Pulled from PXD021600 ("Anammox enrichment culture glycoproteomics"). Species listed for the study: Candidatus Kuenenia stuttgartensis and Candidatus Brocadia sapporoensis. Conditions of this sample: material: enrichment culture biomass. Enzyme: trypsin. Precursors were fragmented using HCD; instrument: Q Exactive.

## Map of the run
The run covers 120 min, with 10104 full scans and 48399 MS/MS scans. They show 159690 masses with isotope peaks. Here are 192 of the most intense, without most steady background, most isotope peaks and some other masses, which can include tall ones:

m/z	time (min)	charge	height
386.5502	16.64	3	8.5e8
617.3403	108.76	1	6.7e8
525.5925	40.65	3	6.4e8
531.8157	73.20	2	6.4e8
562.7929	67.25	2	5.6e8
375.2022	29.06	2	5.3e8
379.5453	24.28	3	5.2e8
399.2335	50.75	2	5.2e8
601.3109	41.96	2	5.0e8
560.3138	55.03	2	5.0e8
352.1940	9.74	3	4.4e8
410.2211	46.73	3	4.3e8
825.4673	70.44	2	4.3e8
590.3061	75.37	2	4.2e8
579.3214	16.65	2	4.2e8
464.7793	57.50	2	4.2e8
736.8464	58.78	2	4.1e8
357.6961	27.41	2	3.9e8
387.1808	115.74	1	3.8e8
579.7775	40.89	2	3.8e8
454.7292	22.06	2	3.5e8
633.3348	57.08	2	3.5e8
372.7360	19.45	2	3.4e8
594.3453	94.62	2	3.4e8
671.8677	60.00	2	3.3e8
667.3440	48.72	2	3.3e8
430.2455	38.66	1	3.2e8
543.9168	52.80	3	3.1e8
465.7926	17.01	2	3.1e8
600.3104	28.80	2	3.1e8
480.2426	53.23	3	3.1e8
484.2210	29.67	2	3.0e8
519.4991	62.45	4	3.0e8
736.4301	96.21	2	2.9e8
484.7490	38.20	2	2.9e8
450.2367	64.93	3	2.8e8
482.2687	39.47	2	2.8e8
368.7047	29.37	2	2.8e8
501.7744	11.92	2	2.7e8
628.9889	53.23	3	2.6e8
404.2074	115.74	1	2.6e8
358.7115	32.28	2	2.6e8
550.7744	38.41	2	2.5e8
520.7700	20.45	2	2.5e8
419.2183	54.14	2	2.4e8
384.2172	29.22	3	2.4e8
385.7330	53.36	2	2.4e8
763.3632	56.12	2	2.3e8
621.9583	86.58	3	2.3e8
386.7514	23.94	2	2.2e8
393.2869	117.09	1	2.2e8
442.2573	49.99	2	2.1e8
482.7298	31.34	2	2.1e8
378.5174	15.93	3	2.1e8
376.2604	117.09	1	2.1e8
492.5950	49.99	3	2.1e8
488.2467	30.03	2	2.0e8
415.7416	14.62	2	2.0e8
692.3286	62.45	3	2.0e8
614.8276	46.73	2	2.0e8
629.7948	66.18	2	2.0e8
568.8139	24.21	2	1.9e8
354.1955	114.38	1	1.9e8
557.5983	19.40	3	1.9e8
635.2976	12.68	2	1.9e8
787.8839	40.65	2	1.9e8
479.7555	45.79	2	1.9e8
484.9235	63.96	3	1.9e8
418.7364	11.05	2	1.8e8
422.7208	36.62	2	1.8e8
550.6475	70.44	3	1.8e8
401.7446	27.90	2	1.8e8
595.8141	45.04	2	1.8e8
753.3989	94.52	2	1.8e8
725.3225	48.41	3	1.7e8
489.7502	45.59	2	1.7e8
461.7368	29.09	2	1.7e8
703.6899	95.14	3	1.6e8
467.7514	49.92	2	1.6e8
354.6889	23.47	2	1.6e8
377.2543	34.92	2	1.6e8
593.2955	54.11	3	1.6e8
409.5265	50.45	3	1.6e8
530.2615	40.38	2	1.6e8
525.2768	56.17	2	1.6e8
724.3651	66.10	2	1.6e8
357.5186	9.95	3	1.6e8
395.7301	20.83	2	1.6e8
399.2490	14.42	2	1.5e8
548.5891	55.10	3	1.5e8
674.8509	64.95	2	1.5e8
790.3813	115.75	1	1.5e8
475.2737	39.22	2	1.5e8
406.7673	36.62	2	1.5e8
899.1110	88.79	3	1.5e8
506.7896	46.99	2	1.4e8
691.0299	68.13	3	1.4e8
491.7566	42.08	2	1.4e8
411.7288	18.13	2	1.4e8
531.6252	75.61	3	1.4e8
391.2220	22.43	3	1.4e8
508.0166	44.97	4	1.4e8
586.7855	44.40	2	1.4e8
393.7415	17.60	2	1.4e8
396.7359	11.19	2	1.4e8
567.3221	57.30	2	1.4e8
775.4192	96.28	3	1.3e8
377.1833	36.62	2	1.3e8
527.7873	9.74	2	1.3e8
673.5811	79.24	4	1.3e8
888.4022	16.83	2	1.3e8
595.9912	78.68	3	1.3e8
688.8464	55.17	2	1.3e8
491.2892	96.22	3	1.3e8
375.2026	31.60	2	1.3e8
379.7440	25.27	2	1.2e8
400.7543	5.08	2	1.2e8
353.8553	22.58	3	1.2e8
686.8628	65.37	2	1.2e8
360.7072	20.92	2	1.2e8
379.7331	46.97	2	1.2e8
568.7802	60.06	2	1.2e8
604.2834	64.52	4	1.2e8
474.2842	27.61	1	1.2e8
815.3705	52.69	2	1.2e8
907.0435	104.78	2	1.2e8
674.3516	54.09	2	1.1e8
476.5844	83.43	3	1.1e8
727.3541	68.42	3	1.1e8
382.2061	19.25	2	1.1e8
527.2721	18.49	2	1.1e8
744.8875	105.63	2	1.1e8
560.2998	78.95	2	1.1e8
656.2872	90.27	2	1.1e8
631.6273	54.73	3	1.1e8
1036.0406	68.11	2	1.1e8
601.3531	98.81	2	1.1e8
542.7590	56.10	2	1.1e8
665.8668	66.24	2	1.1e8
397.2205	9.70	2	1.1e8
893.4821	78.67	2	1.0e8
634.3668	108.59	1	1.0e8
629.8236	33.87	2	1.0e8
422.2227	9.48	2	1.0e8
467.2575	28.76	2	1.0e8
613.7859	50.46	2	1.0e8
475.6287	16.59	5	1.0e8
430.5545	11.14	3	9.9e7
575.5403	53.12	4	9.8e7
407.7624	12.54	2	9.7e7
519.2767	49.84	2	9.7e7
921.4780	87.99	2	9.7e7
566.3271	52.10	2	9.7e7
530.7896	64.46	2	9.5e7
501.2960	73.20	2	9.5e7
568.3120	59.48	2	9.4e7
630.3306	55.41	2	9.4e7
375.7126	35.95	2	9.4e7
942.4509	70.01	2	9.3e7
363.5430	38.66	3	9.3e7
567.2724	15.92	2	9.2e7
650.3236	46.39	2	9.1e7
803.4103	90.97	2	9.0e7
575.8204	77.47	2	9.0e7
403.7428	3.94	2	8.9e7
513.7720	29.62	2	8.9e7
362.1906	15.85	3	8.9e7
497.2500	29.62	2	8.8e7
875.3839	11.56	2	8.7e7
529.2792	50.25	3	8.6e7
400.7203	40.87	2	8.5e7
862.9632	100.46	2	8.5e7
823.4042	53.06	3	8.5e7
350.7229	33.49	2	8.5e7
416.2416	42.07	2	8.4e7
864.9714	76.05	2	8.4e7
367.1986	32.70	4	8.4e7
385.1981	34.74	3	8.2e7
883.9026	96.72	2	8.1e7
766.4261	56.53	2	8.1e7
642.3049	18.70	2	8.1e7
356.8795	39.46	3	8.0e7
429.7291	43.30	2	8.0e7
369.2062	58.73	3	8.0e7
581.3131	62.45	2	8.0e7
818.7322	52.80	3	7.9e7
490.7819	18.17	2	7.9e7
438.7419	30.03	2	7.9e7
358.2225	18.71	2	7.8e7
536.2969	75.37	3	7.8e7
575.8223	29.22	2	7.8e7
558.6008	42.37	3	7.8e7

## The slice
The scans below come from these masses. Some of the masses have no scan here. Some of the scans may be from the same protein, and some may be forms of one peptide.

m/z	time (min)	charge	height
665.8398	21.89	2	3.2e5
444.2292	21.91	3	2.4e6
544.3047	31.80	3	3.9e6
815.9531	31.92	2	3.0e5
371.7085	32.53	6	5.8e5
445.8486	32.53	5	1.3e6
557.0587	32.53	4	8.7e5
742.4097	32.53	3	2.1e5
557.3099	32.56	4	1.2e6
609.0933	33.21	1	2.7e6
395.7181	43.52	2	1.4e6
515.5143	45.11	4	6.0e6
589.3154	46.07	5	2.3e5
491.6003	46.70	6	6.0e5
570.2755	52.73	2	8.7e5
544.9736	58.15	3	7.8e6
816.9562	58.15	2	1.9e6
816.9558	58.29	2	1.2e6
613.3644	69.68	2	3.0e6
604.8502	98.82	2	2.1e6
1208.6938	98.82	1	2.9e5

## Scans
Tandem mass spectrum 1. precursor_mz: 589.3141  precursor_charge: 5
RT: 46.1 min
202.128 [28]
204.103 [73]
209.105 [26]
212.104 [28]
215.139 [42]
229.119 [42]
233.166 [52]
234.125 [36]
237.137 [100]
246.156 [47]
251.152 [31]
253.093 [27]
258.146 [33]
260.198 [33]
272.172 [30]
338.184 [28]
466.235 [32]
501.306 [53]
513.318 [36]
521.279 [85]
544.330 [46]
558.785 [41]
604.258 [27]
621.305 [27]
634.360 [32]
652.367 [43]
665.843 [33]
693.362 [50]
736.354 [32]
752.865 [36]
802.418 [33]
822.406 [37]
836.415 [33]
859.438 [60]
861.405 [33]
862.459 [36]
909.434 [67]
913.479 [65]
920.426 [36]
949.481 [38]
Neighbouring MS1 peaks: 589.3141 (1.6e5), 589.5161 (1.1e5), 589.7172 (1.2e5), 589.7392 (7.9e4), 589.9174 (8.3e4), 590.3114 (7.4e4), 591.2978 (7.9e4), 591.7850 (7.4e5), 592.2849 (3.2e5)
Assignments:
| m/z | ion |
|---|---|
| 736.354 | y6 |
| 665.843 | y11 2+ |
| 237.137 | b2 +VH |
| 338.184 | b3 +T |
| 693.362 | b13 2+ |
| 258.146 | y2-H2O |
Peptide call: VHTVVISTQHAPDVKHDTIKTDMIEK, probability 60%

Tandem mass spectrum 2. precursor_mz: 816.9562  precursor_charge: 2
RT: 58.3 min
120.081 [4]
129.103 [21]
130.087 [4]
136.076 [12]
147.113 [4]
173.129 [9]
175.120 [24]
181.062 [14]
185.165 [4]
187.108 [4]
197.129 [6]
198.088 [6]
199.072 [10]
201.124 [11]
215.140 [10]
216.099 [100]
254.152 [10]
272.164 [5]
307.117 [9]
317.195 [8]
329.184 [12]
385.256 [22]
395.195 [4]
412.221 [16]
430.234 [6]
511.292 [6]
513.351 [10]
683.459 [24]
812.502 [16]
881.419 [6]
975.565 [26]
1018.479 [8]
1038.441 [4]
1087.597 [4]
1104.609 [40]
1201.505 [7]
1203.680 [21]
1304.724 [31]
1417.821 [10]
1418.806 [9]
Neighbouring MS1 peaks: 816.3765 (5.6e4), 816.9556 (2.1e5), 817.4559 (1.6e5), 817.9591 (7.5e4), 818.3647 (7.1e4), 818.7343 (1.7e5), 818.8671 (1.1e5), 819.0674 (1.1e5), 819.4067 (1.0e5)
Assignments:
| m/z | ion |
|---|---|
| 175.120 | y1 +R |
| 385.256 | y3 +PI |
| 513.351 | y4 +K |
| 683.459 | y6 +GL |
| 812.502 | y7 +E |
| 975.565 | y8 +Y |
| 1104.609 | y9 +E |
| 1203.680 | y10 +V |
| 1304.724 | y11 +T |
| 1417.821 | y12 +I |
| 216.099 | b2 +SQ |
| 329.184 | b3 +I |
| 430.234 | b4 +T |
| 198.088 | b2-H2O |
| 199.072 | b2-NH3 |
| 412.221 | b4-H2O |
| 511.292 | b5-H2O |
| 173.129 | TV-CO internal |
| 197.129 | IT-H2O internal |
| 201.124 | TV internal |
| 215.140 | IT internal |
| 136.076 | Imm-Y |
Peptide call: SQITVEYEGLKPIR, probability 99%

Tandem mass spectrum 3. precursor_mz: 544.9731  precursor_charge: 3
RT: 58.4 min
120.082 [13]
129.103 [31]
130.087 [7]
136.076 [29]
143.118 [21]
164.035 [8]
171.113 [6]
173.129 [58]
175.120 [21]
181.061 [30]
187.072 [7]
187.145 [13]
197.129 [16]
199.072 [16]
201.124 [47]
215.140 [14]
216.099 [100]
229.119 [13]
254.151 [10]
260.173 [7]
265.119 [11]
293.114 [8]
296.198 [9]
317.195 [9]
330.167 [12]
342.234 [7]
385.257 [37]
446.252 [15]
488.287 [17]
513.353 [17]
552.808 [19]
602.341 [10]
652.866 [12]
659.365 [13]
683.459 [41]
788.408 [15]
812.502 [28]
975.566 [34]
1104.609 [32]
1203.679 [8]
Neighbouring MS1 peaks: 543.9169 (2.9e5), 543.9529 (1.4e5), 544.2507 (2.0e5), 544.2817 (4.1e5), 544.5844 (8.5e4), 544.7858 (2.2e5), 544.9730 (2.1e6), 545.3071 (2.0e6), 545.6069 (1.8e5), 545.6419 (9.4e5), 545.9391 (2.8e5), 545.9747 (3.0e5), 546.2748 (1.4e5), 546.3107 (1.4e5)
Same neutral mass as scan 2, at another charge and at about the same time. Recurring here: scan 2's y1, y3, y4, y6, y7, y8, y9 and y10.
Assignments:
| m/z | ion |
|---|---|
| 175.120 | y1 +R |
| 385.257 | y3 +PI |
| 513.353 | y4 +K |
| 683.459 | y6 +GL |
| 342.234 | y6 2+ |
| 812.502 | y7 +E |
| 975.566 | y8 +Y |
| 488.287 | y8 2+ |
| 1104.609 | y9 +E |
| 552.808 | y9 2+ |
| 1203.679 | y10 +V |
| 602.341 | y10 2+ |
| 652.866 | y11 2+ +T |
| 216.099 | b2 +SQ |
| 199.072 | b2-NH3 |
| 143.118 | GL-CO internal |
| 171.113 | GL internal |
| 173.129 | TV-CO internal |
| 187.072 | EG internal |
| 187.145 | IT-CO internal |
| 197.129 | IT-H2O internal |
| 201.124 | TV internal |
| 215.140 | IT internal |
| 229.119 | VE internal |
| 265.119 | EY-CO internal |
| 293.114 | EY internal |
| 330.167 | TVE internal |
| 136.076 | Imm-Y |
Peptide call: SQITVEYEGLKPIR, probability 99%

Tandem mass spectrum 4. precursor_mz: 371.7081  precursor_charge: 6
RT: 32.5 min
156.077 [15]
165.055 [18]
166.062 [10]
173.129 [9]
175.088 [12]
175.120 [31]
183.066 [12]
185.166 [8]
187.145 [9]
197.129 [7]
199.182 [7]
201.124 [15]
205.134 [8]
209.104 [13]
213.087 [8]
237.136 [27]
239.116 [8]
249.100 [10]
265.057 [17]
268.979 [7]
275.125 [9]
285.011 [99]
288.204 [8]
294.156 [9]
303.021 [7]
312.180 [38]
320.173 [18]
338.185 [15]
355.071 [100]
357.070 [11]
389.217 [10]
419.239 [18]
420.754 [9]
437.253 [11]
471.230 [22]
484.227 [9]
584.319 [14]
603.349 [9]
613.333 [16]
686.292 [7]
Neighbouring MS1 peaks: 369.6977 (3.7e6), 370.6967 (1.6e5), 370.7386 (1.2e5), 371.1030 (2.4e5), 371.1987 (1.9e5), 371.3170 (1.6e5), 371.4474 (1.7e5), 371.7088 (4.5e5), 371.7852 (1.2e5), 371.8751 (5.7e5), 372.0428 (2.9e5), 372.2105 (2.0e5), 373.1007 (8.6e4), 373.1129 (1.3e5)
Assignments:
| m/z | ion |
|---|---|
| 613.333 | y5 |
| 420.754 | y7 2+ +VK |
| 237.136 | b2 +VH |
| 338.185 | b3 +T |
| 437.253 | b4 +V |
| 320.173 | b3-H2O |
Peptide call: VHTVVISTQHAPDVKHDTIK, probability 90%

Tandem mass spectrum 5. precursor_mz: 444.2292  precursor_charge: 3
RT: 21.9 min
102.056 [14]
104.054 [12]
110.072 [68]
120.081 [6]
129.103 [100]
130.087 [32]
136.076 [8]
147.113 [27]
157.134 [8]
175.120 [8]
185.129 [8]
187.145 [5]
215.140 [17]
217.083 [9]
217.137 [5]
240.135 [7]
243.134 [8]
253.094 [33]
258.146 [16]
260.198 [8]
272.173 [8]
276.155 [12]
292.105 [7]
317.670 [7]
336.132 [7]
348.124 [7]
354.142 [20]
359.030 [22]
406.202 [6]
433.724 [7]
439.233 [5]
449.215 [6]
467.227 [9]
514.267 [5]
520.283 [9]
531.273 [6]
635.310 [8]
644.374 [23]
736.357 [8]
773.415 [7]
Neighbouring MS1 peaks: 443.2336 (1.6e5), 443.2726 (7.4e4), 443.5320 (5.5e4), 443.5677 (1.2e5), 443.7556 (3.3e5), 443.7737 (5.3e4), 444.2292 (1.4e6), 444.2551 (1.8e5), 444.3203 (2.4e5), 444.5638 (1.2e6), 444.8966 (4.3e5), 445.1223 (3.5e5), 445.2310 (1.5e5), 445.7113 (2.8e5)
Assignments:
| m/z | ion |
|---|---|
| 147.113 | y1 +K |
| 276.155 | y2 +E |
| 520.283 | y4 +MI |
| 635.310 | y5 +D |
| 736.357 | y6 +T |
| 253.094 | b2 +HD |
| 354.142 | b3 +T |
| 467.227 | b4 +I |
| 406.202 | b7 2+ +KTD |
| 129.103 | y1-H2O |
| 130.087 | y1-NH3 |
| 258.146 | y2-H2O |
| 336.132 | b3-H2O |
| 449.215 | b4-H2O |
| 439.233 | a4 |
| 187.145 | TI-CO internal |
| 215.140 | TI internal |
| 217.083 | DT internal |
| 243.134 | IE internal |
| 348.124 | TDM internal |
| 102.056 | Imm-E |
| 104.054 | Imm-M |
| 110.072 | Imm-H |
Peptide call: HDTIKTDMIEK, probability 99%

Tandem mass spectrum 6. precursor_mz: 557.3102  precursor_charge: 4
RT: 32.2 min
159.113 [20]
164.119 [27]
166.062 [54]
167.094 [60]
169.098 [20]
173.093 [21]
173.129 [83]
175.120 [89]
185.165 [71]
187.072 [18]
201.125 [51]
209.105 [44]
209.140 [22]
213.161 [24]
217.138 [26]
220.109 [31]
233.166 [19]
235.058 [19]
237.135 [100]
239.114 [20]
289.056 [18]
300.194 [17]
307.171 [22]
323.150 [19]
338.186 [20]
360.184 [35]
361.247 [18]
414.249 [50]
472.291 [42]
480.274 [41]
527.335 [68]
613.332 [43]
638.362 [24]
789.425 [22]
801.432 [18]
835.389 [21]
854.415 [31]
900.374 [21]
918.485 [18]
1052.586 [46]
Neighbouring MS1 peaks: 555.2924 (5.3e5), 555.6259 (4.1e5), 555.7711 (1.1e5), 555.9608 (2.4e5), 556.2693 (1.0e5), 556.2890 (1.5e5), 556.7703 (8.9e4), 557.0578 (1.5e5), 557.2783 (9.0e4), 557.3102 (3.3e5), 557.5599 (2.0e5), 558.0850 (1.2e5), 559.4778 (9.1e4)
Assignments:
| m/z | ion |
|---|---|
| 361.247 | y3 +TIK |
| 613.332 | y5 +HD |
| 307.171 | y5 2+ |
| 1052.586 | y9 |
| 237.135 | b2 +VH |
| 338.186 | b3 +T |
| 209.140 | a2 |
Peptide call: VHTVVISTQHAPDVKHDTIK via the M+1 peak, probability 85%

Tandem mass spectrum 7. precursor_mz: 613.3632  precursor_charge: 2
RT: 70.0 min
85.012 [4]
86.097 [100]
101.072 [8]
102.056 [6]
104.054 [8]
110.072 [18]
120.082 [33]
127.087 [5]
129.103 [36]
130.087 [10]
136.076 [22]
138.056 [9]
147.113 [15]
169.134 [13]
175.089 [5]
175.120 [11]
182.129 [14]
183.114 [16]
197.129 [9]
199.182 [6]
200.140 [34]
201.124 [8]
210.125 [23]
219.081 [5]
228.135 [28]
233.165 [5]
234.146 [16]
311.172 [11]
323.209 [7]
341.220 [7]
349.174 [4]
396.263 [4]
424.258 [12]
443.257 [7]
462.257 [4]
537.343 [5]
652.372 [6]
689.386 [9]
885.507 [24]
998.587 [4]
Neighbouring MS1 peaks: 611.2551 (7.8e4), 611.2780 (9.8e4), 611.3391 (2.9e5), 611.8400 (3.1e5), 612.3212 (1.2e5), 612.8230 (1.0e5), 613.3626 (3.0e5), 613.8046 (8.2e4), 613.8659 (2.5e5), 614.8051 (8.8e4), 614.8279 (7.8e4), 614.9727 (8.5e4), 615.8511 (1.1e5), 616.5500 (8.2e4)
Assignments:
| m/z | ion |
|---|---|
| 147.113 | y1 +K |
| 234.146 | y2 +S |
| 349.174 | y3 +D |
| 462.257 | y4 +L |
| 689.386 | y6 +NL |
| 885.507 | y8 +PV |
| 443.257 | y8 2+ |
| 998.587 | y9 +I |
| 228.135 | b2 +QV |
| 341.220 | b3 +I |
| 537.343 | b5 +PV |
| 129.103 | y1-H2O |
| 130.087 | y1-NH3 |
| 210.125 | b2-H2O |
| 323.209 | b3-H2O |
| 101.072 | a1 |
| 200.140 | a2 |
| 169.134 | PV-CO internal |
| 197.129 | PV internal |
| 311.172 | PVN internal |
| 424.258 | IPVN internal |
| 652.372 | PVNLLD internal |
| 86.097 | Imm-L/I |
Peptide call: QVIPVNLLDSK, probability 99%

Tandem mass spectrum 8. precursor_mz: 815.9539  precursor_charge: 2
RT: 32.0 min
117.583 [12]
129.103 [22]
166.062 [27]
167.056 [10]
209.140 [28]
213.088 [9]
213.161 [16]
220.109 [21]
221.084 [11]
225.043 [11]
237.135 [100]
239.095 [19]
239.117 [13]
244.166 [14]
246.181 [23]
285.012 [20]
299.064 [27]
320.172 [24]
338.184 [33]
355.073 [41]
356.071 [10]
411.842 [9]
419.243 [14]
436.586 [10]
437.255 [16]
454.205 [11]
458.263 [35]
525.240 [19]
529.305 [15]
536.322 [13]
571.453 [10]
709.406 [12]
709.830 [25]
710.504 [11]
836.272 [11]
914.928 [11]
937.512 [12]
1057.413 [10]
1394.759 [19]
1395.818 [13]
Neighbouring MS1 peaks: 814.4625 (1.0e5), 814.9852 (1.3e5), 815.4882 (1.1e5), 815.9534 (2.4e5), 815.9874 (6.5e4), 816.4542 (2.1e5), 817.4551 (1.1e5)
Against scan 4, this peptide measures about 594.31 Da lighter. Recurring here: scan 4's b2, b3 and b4.
Assignments:
| m/z | ion |
|---|---|
| 246.181 | y2 +VK |
| 458.263 | y4 +PD |
| 529.305 | y5 +A |
| 1394.759 | y13 |
| 237.135 | b2 +VH |
| 338.184 | b3 +T |
| 437.255 | b4 +V |
| 536.322 | b5 +V |
| 419.243 | b8 2+ +IST |
| 129.103 | y1-H2O |
| 320.172 | b3-H2O |
| 209.140 | a2 |
| 213.088 | PD internal |
| 213.161 | VI internal |
| 239.117 | HT internal |
| 454.205 | STQH internal |
Peptide call: VHTVVISTQHAPDVK, probability 99%

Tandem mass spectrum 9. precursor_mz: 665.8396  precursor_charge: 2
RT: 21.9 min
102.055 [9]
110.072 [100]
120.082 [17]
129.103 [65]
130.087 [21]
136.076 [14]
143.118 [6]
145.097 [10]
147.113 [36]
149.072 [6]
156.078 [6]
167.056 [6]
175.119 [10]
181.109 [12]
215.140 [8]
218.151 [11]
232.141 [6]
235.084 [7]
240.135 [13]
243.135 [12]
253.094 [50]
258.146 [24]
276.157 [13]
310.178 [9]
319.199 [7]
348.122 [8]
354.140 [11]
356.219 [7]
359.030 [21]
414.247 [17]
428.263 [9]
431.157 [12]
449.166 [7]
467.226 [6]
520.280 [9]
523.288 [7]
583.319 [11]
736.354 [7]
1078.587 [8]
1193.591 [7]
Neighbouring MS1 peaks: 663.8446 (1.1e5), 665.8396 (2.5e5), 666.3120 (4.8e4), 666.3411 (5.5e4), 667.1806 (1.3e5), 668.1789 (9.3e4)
Same neutral mass as scan 5, at another charge and at about the same time. The peaks in common include scan 5's b2, b3, b4, y1, y2, y4 and y6.
Assignments:
| m/z | ion |
|---|---|
| 147.113 | y1 +K |
| 276.157 | y2 +E |
| 520.280 | y4 +MI |
| 736.354 | y6 +TD |
| 1078.587 | y9 +TIK |
| 253.094 | b2 +HD |
| 354.140 | b3 +T |
| 467.226 | b4 +I |
| 129.103 | y1-H2O |
| 130.087 | y1-NH3 |
| 258.146 | y2-H2O |
| 235.084 | b2-H2O |
| 215.140 | TI internal |
| 243.135 | IE internal |
| 348.122 | TDM internal |
| 102.055 | Imm-E |
| 110.072 | Imm-H |
Peptide call: HDTIKTDMIEK, probability 99%

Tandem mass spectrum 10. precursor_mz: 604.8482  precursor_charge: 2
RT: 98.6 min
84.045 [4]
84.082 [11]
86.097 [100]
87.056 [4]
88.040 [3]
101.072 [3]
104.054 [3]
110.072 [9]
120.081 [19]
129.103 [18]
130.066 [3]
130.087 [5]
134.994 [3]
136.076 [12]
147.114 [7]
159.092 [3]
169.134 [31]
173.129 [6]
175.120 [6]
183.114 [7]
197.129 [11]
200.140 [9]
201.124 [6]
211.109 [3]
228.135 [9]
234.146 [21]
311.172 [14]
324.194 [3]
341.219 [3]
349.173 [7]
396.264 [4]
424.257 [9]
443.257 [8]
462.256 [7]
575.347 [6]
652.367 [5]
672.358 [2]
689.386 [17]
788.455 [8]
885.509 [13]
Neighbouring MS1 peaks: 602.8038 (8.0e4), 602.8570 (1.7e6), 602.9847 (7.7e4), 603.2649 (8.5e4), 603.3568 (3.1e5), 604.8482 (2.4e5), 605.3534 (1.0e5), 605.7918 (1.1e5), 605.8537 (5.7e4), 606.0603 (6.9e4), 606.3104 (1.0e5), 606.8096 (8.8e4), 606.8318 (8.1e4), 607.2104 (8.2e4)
Relative to scan 7, the neutral mass is about 17.03 Da lighter. Shared peaks include that scan's y1, y2, y3, y4, y6, y8 and y8 2+. Shifted by that mass: that scan's b2 to 211.109, b3 to 324.194.
Assignments:
| m/z | ion |
|---|---|
| 147.114 | y1 +K |
| 234.146 | y2 +S |
| 349.173 | y3 +D |
| 462.256 | y4 +L |
| 575.347 | y5 +L |
| 689.386 | y6 +N |
| 788.455 | y7 +V |
| 885.509 | y8 +P |
| 443.257 | y8 2+ |
| 211.109 | b2 +(-17.03)-QV |
| 324.194 | b3 +I |
| 129.103 | y1-H2O |
| 130.087 | y1-NH3 |
| 672.358 | y6-NH3 |
| 84.045 | a1 |
| 183.114 | a2 |
| 169.134 | PV-CO internal |
| 197.129 | PV internal |
| 200.140 | NL-CO internal |
| 228.135 | NL internal |
| 311.172 | PVN internal |
| 341.219 | NLL internal |
| 424.257 | IPVN internal |
| 652.367 | PVNLLD internal |
| 84.082 | Imm-K-NH3 |
| 86.097 | Imm-L/I |
| 87.056 | Imm-N |
| 88.040 | Imm-D |
| 101.072 | Imm-Q |
Peptide call: (-17.03)-QVIPVNLLDSK, probability 99%

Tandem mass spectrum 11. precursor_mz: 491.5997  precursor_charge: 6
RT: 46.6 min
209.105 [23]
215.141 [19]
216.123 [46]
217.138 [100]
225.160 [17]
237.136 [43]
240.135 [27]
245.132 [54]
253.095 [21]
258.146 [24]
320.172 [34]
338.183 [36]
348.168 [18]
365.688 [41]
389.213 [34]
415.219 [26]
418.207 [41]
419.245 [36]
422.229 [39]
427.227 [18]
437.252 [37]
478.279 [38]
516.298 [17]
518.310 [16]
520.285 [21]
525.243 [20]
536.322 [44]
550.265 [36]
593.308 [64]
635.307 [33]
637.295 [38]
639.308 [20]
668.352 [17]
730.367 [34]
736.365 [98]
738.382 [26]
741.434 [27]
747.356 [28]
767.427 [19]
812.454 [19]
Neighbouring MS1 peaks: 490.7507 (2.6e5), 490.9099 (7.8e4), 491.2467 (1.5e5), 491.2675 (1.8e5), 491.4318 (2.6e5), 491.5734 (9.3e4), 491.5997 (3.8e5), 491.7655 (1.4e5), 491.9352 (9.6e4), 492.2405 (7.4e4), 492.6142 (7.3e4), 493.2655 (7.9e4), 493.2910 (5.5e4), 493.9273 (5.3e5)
Assignments:
| m/z | ion |
|---|---|
| 520.285 | y4 |
| 635.307 | y5 +D |
| 736.365 | y6 +T |
| 237.136 | b2 +VH |
| 338.183 | b3 +T |
| 437.252 | b4 +V |
| 536.322 | b5 +V |
| 419.245 | b8 2+ +IST |
| 258.146 | y2-H2O |
| 320.172 | b3-H2O |
| 518.310 | b5-H2O |
Peptide call: VHTVVISTQHAPDVKHDTIKTDMIEK via the M+2 peak, probability 90%

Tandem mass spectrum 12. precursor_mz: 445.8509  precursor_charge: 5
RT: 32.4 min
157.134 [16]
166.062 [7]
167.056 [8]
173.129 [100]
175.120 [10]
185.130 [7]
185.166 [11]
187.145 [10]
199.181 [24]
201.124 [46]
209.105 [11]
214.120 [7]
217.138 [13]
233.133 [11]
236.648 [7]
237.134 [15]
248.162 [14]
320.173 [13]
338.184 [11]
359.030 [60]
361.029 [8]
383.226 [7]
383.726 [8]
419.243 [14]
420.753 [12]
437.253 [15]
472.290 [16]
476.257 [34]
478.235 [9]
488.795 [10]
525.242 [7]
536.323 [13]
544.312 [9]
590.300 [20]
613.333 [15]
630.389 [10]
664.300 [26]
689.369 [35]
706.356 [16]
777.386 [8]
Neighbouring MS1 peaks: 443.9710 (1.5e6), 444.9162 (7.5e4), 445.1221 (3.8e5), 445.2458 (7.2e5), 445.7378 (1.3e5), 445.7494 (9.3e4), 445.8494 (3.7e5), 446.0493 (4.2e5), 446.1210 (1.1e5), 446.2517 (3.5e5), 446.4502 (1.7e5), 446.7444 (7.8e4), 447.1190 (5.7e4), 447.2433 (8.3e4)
Same neutral mass as scan 4, at another charge and at about the same time. Shared peaks include scan 4's b2, b3, b4, y5 and y7 2+.
Assignments:
| m/z | ion |
|---|---|
| 613.333 | y5 |
| 420.753 | y7 2+ +VK |
| 237.134 | b2 +VH |
| 338.184 | b3 +T |
| 437.253 | b4 +V |
| 536.323 | b5 +V |
| 320.173 | b3-H2O |
Peptide call: VHTVVISTQHAPDVKHDTIK, probability 90%

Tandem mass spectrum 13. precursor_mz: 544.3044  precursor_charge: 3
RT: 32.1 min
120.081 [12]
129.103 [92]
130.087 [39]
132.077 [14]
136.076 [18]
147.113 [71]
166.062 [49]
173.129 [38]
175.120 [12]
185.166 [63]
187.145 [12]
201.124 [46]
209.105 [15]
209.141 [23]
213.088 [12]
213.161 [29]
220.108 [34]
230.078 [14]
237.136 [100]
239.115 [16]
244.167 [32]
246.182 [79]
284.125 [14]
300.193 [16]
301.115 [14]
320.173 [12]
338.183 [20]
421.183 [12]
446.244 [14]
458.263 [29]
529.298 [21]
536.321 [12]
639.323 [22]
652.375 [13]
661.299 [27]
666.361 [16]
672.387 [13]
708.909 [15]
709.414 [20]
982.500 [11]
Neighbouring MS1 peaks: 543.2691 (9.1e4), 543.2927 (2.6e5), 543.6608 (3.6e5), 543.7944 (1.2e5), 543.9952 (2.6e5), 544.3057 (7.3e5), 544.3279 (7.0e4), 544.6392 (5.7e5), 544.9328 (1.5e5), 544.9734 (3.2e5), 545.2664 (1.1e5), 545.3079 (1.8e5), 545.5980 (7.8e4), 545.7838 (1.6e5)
Same neutral mass as scan 8, in a different charge state and at about the same time. Recurring here: that scan's b2, b3, b5, y2, y4 and y5.
Assignments:
| m/z | ion |
|---|---|
| 147.113 | y1 +K |
| 246.182 | y2 +V |
| 458.263 | y4 +PD |
| 529.298 | y5 +A |
| 666.361 | y6 +H |
| 982.500 | y9 +STQ |
| 237.136 | b2 +VH |
| 338.183 | b3 +T |
| 536.321 | b5 +VV |
| 129.103 | y1-H2O |
| 130.087 | y1-NH3 |
| 320.173 | b3-H2O |
| 209.141 | a2 |
| 284.125 | APD internal |
| 300.193 | TVV internal |
| 421.183 | HAPD internal |
Peptide call: VHTVVISTQHAPDVK, probability 99%

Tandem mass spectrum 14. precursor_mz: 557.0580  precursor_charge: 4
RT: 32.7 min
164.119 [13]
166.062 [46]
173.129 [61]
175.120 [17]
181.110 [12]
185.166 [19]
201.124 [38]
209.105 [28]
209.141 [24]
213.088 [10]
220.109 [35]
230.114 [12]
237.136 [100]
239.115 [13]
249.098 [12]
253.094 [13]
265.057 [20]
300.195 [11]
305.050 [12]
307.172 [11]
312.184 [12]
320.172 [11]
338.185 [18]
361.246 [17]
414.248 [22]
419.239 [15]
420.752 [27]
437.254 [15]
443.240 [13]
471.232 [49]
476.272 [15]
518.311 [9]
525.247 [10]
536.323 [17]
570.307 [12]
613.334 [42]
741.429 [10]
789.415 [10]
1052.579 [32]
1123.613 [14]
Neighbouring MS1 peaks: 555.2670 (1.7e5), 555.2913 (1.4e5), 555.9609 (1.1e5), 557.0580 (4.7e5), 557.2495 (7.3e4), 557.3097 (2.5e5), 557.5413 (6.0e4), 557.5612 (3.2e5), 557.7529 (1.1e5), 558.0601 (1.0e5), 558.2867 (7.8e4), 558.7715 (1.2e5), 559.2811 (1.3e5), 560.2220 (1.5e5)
The same neutral mass as scan 4, at another charge and at about the same time. The peaks in common include that scan's b2, b3, b4, y5 and y7 2+.
Assignments:
| m/z | ion |
|---|---|
| 361.246 | y3 +TIK |
| 476.272 | y4 +D |
| 613.334 | y5 +H |
| 307.172 | y5 2+ |
| 741.429 | y6 +K |
| 420.752 | y7 2+ +V |
| 1052.579 | y9 +PD |
| 1123.613 | y10 +A |
| 237.136 | b2 +VH |
| 338.185 | b3 +T |
| 437.254 | b4 +V |
| 536.323 | b5 +V |
| 320.172 | b3-H2O |
| 518.311 | b5-H2O |
| 209.141 | a2 |
| 173.129 | TV-CO internal |
| 181.110 | HA-CO internal |
| 201.124 | TV internal |
| 209.105 | HA internal |
| 213.088 | PD internal |
| 230.114 | TQ internal |
| 239.115 | HT internal |
| 253.094 | HD internal |
| 300.195 | TVV internal |
Peptide call: VHTVVISTQHAPDVKHDTIK, probability 99%

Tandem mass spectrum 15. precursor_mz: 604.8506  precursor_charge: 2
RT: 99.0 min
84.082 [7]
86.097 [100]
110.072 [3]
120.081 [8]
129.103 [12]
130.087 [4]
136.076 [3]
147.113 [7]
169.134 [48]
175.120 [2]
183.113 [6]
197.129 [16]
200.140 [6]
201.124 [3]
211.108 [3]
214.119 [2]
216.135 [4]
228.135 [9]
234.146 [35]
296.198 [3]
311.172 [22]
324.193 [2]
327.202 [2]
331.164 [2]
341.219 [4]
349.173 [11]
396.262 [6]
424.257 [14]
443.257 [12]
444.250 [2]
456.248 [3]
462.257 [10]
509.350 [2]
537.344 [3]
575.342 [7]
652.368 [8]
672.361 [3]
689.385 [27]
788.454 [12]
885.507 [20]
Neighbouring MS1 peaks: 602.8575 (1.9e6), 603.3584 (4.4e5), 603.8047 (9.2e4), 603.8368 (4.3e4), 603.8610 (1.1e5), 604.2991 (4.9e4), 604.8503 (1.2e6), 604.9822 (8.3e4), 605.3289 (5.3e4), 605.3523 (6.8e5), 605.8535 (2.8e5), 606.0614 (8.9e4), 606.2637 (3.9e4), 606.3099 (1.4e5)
Same precursor as scan 10 and at about the same time. Recurring here: that scan's y2, y3, y4, y5, y6, y7, y8 and y8 2+.
Assignments:
| m/z | ion |
|---|---|
| 147.113 | y1 +K |
| 234.146 | y2 +S |
| 349.173 | y3 +D |
| 462.257 | y4 +L |
| 575.342 | y5 +L |
| 689.385 | y6 +N |
| 788.454 | y7 +V |
| 885.507 | y8 +P |
| 443.257 | y8 2+ |
| 211.108 | b2 +(-17.03)-QV |
| 324.193 | b3 +I |
| 129.103 | y1-H2O |
| 130.087 | y1-NH3 |
| 216.135 | y2-H2O |
| 331.164 | y3-H2O |
| 444.250 | y4-H2O |
| 672.361 | y6-NH3 |
| 183.113 | a2 |
| 296.198 | a3 |
| 169.134 | PV-CO internal |
| 197.129 | PV internal |
| 200.140 | NL-CO internal |
| 214.119 | VN internal |
| 228.135 | NL internal |
| 311.172 | PVN internal |
| 327.202 | VNL internal |
| 341.219 | NLL internal |
| 424.257 | IPVN internal |
| 456.248 | NLLD internal |
| 537.344 | PVNLL internal |
| 652.368 | PVNLLD internal |
| 84.082 | Imm-K-NH3 |
| 86.097 | Imm-L/I |
Peptide call: (-17.03)-QVIPVNLLDSK, probability 99%

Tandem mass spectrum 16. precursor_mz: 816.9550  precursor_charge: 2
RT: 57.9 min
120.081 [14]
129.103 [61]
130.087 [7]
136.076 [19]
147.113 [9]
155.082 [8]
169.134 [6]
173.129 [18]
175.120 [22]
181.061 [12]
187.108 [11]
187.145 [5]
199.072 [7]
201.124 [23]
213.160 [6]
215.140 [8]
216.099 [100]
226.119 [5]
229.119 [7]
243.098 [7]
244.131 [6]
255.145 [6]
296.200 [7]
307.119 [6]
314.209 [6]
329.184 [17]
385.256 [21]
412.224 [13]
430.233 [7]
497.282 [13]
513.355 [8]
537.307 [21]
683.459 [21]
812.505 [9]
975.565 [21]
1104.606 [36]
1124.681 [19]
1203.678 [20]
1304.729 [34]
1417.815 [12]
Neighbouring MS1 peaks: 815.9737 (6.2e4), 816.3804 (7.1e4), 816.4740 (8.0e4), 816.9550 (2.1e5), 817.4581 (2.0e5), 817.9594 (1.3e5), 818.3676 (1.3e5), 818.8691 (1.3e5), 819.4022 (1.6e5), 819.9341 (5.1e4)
Same neutral mass as scan 3, at another charge and at about the same time. The peaks in common include scan 3's y1, y3, y4, y6, y7, y8, y9 and y10.
Assignments:
| m/z | ion |
|---|---|
| 175.120 | y1 +R |
| 385.256 | y3 +PI |
| 513.355 | y4 +K |
| 683.459 | y6 +GL |
| 812.505 | y7 +E |
| 975.565 | y8 +Y |
| 1104.606 | y9 +E |
| 1203.678 | y10 +V |
| 1304.729 | y11 +T |
| 1417.815 | y12 +I |
| 216.099 | b2 +SQ |
| 329.184 | b3 +I |
| 430.233 | b4 +T |
| 199.072 | b2-NH3 |
| 412.224 | b4-H2O |
| 173.129 | TV-CO internal |
| 187.145 | IT-CO internal |
| 201.124 | TV internal |
| 215.140 | IT internal |
| 229.119 | VE internal |
| 296.200 | ITV-H2O internal |
| 314.209 | ITV internal |
| 136.076 | Imm-Y |
Peptide call: SQITVEYEGLKPIR, probability 99%

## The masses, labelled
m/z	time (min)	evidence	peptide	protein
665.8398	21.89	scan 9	HDTIKTDMIEK	metK
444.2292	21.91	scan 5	HDTIKTDMIEK	metK
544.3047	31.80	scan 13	VHTVVISTQHAPDVK	metK
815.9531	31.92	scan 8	VHTVVISTQHAPDVK	metK
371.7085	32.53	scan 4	VHTVVISTQHAPDVKHDTIK	metK
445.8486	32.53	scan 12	VHTVVISTQHAPDVKHDTIK	metK
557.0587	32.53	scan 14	VHTVVISTQHAPDVKHDTIK	metK
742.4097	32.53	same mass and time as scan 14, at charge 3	VHTVVISTQHAPDVKHDTIK	metK
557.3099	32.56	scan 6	VHTVVISTQHAPDVKHDTIK via the M+1 peak	metK
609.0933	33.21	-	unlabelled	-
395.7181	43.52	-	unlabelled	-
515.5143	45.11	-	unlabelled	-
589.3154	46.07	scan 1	VHTVVISTQHAPDVKHDTIKTDMIEK (uncertain)	metK, if the peptide is right
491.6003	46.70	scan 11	VHTVVISTQHAPDVKHDTIKTDMIEK via the M+2 peak	metK
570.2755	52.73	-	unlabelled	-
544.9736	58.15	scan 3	SQITVEYEGLKPIR	metK
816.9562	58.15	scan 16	SQITVEYEGLKPIR	metK
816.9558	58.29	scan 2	SQITVEYEGLKPIR	metK
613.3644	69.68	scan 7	QVIPVNLLDSK	metK
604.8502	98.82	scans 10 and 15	(-17.03)-QVIPVNLLDSK	metK
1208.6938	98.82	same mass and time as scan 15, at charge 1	(-17.03)-QVIPVNLLDSK	metK

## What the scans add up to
- Scans 2, 3, 4, 5, 6, 7, 8, 9, 10, 11, 12, 13, 14, 15 and 16: 6 peptides of S-adenosylmethionine synthase (metK, Q1PUK4, Kuenenia stuttgartiensis). These scans cover residues 170-209 and 213-223 of its 388 residues. Scan 1 may belong here too.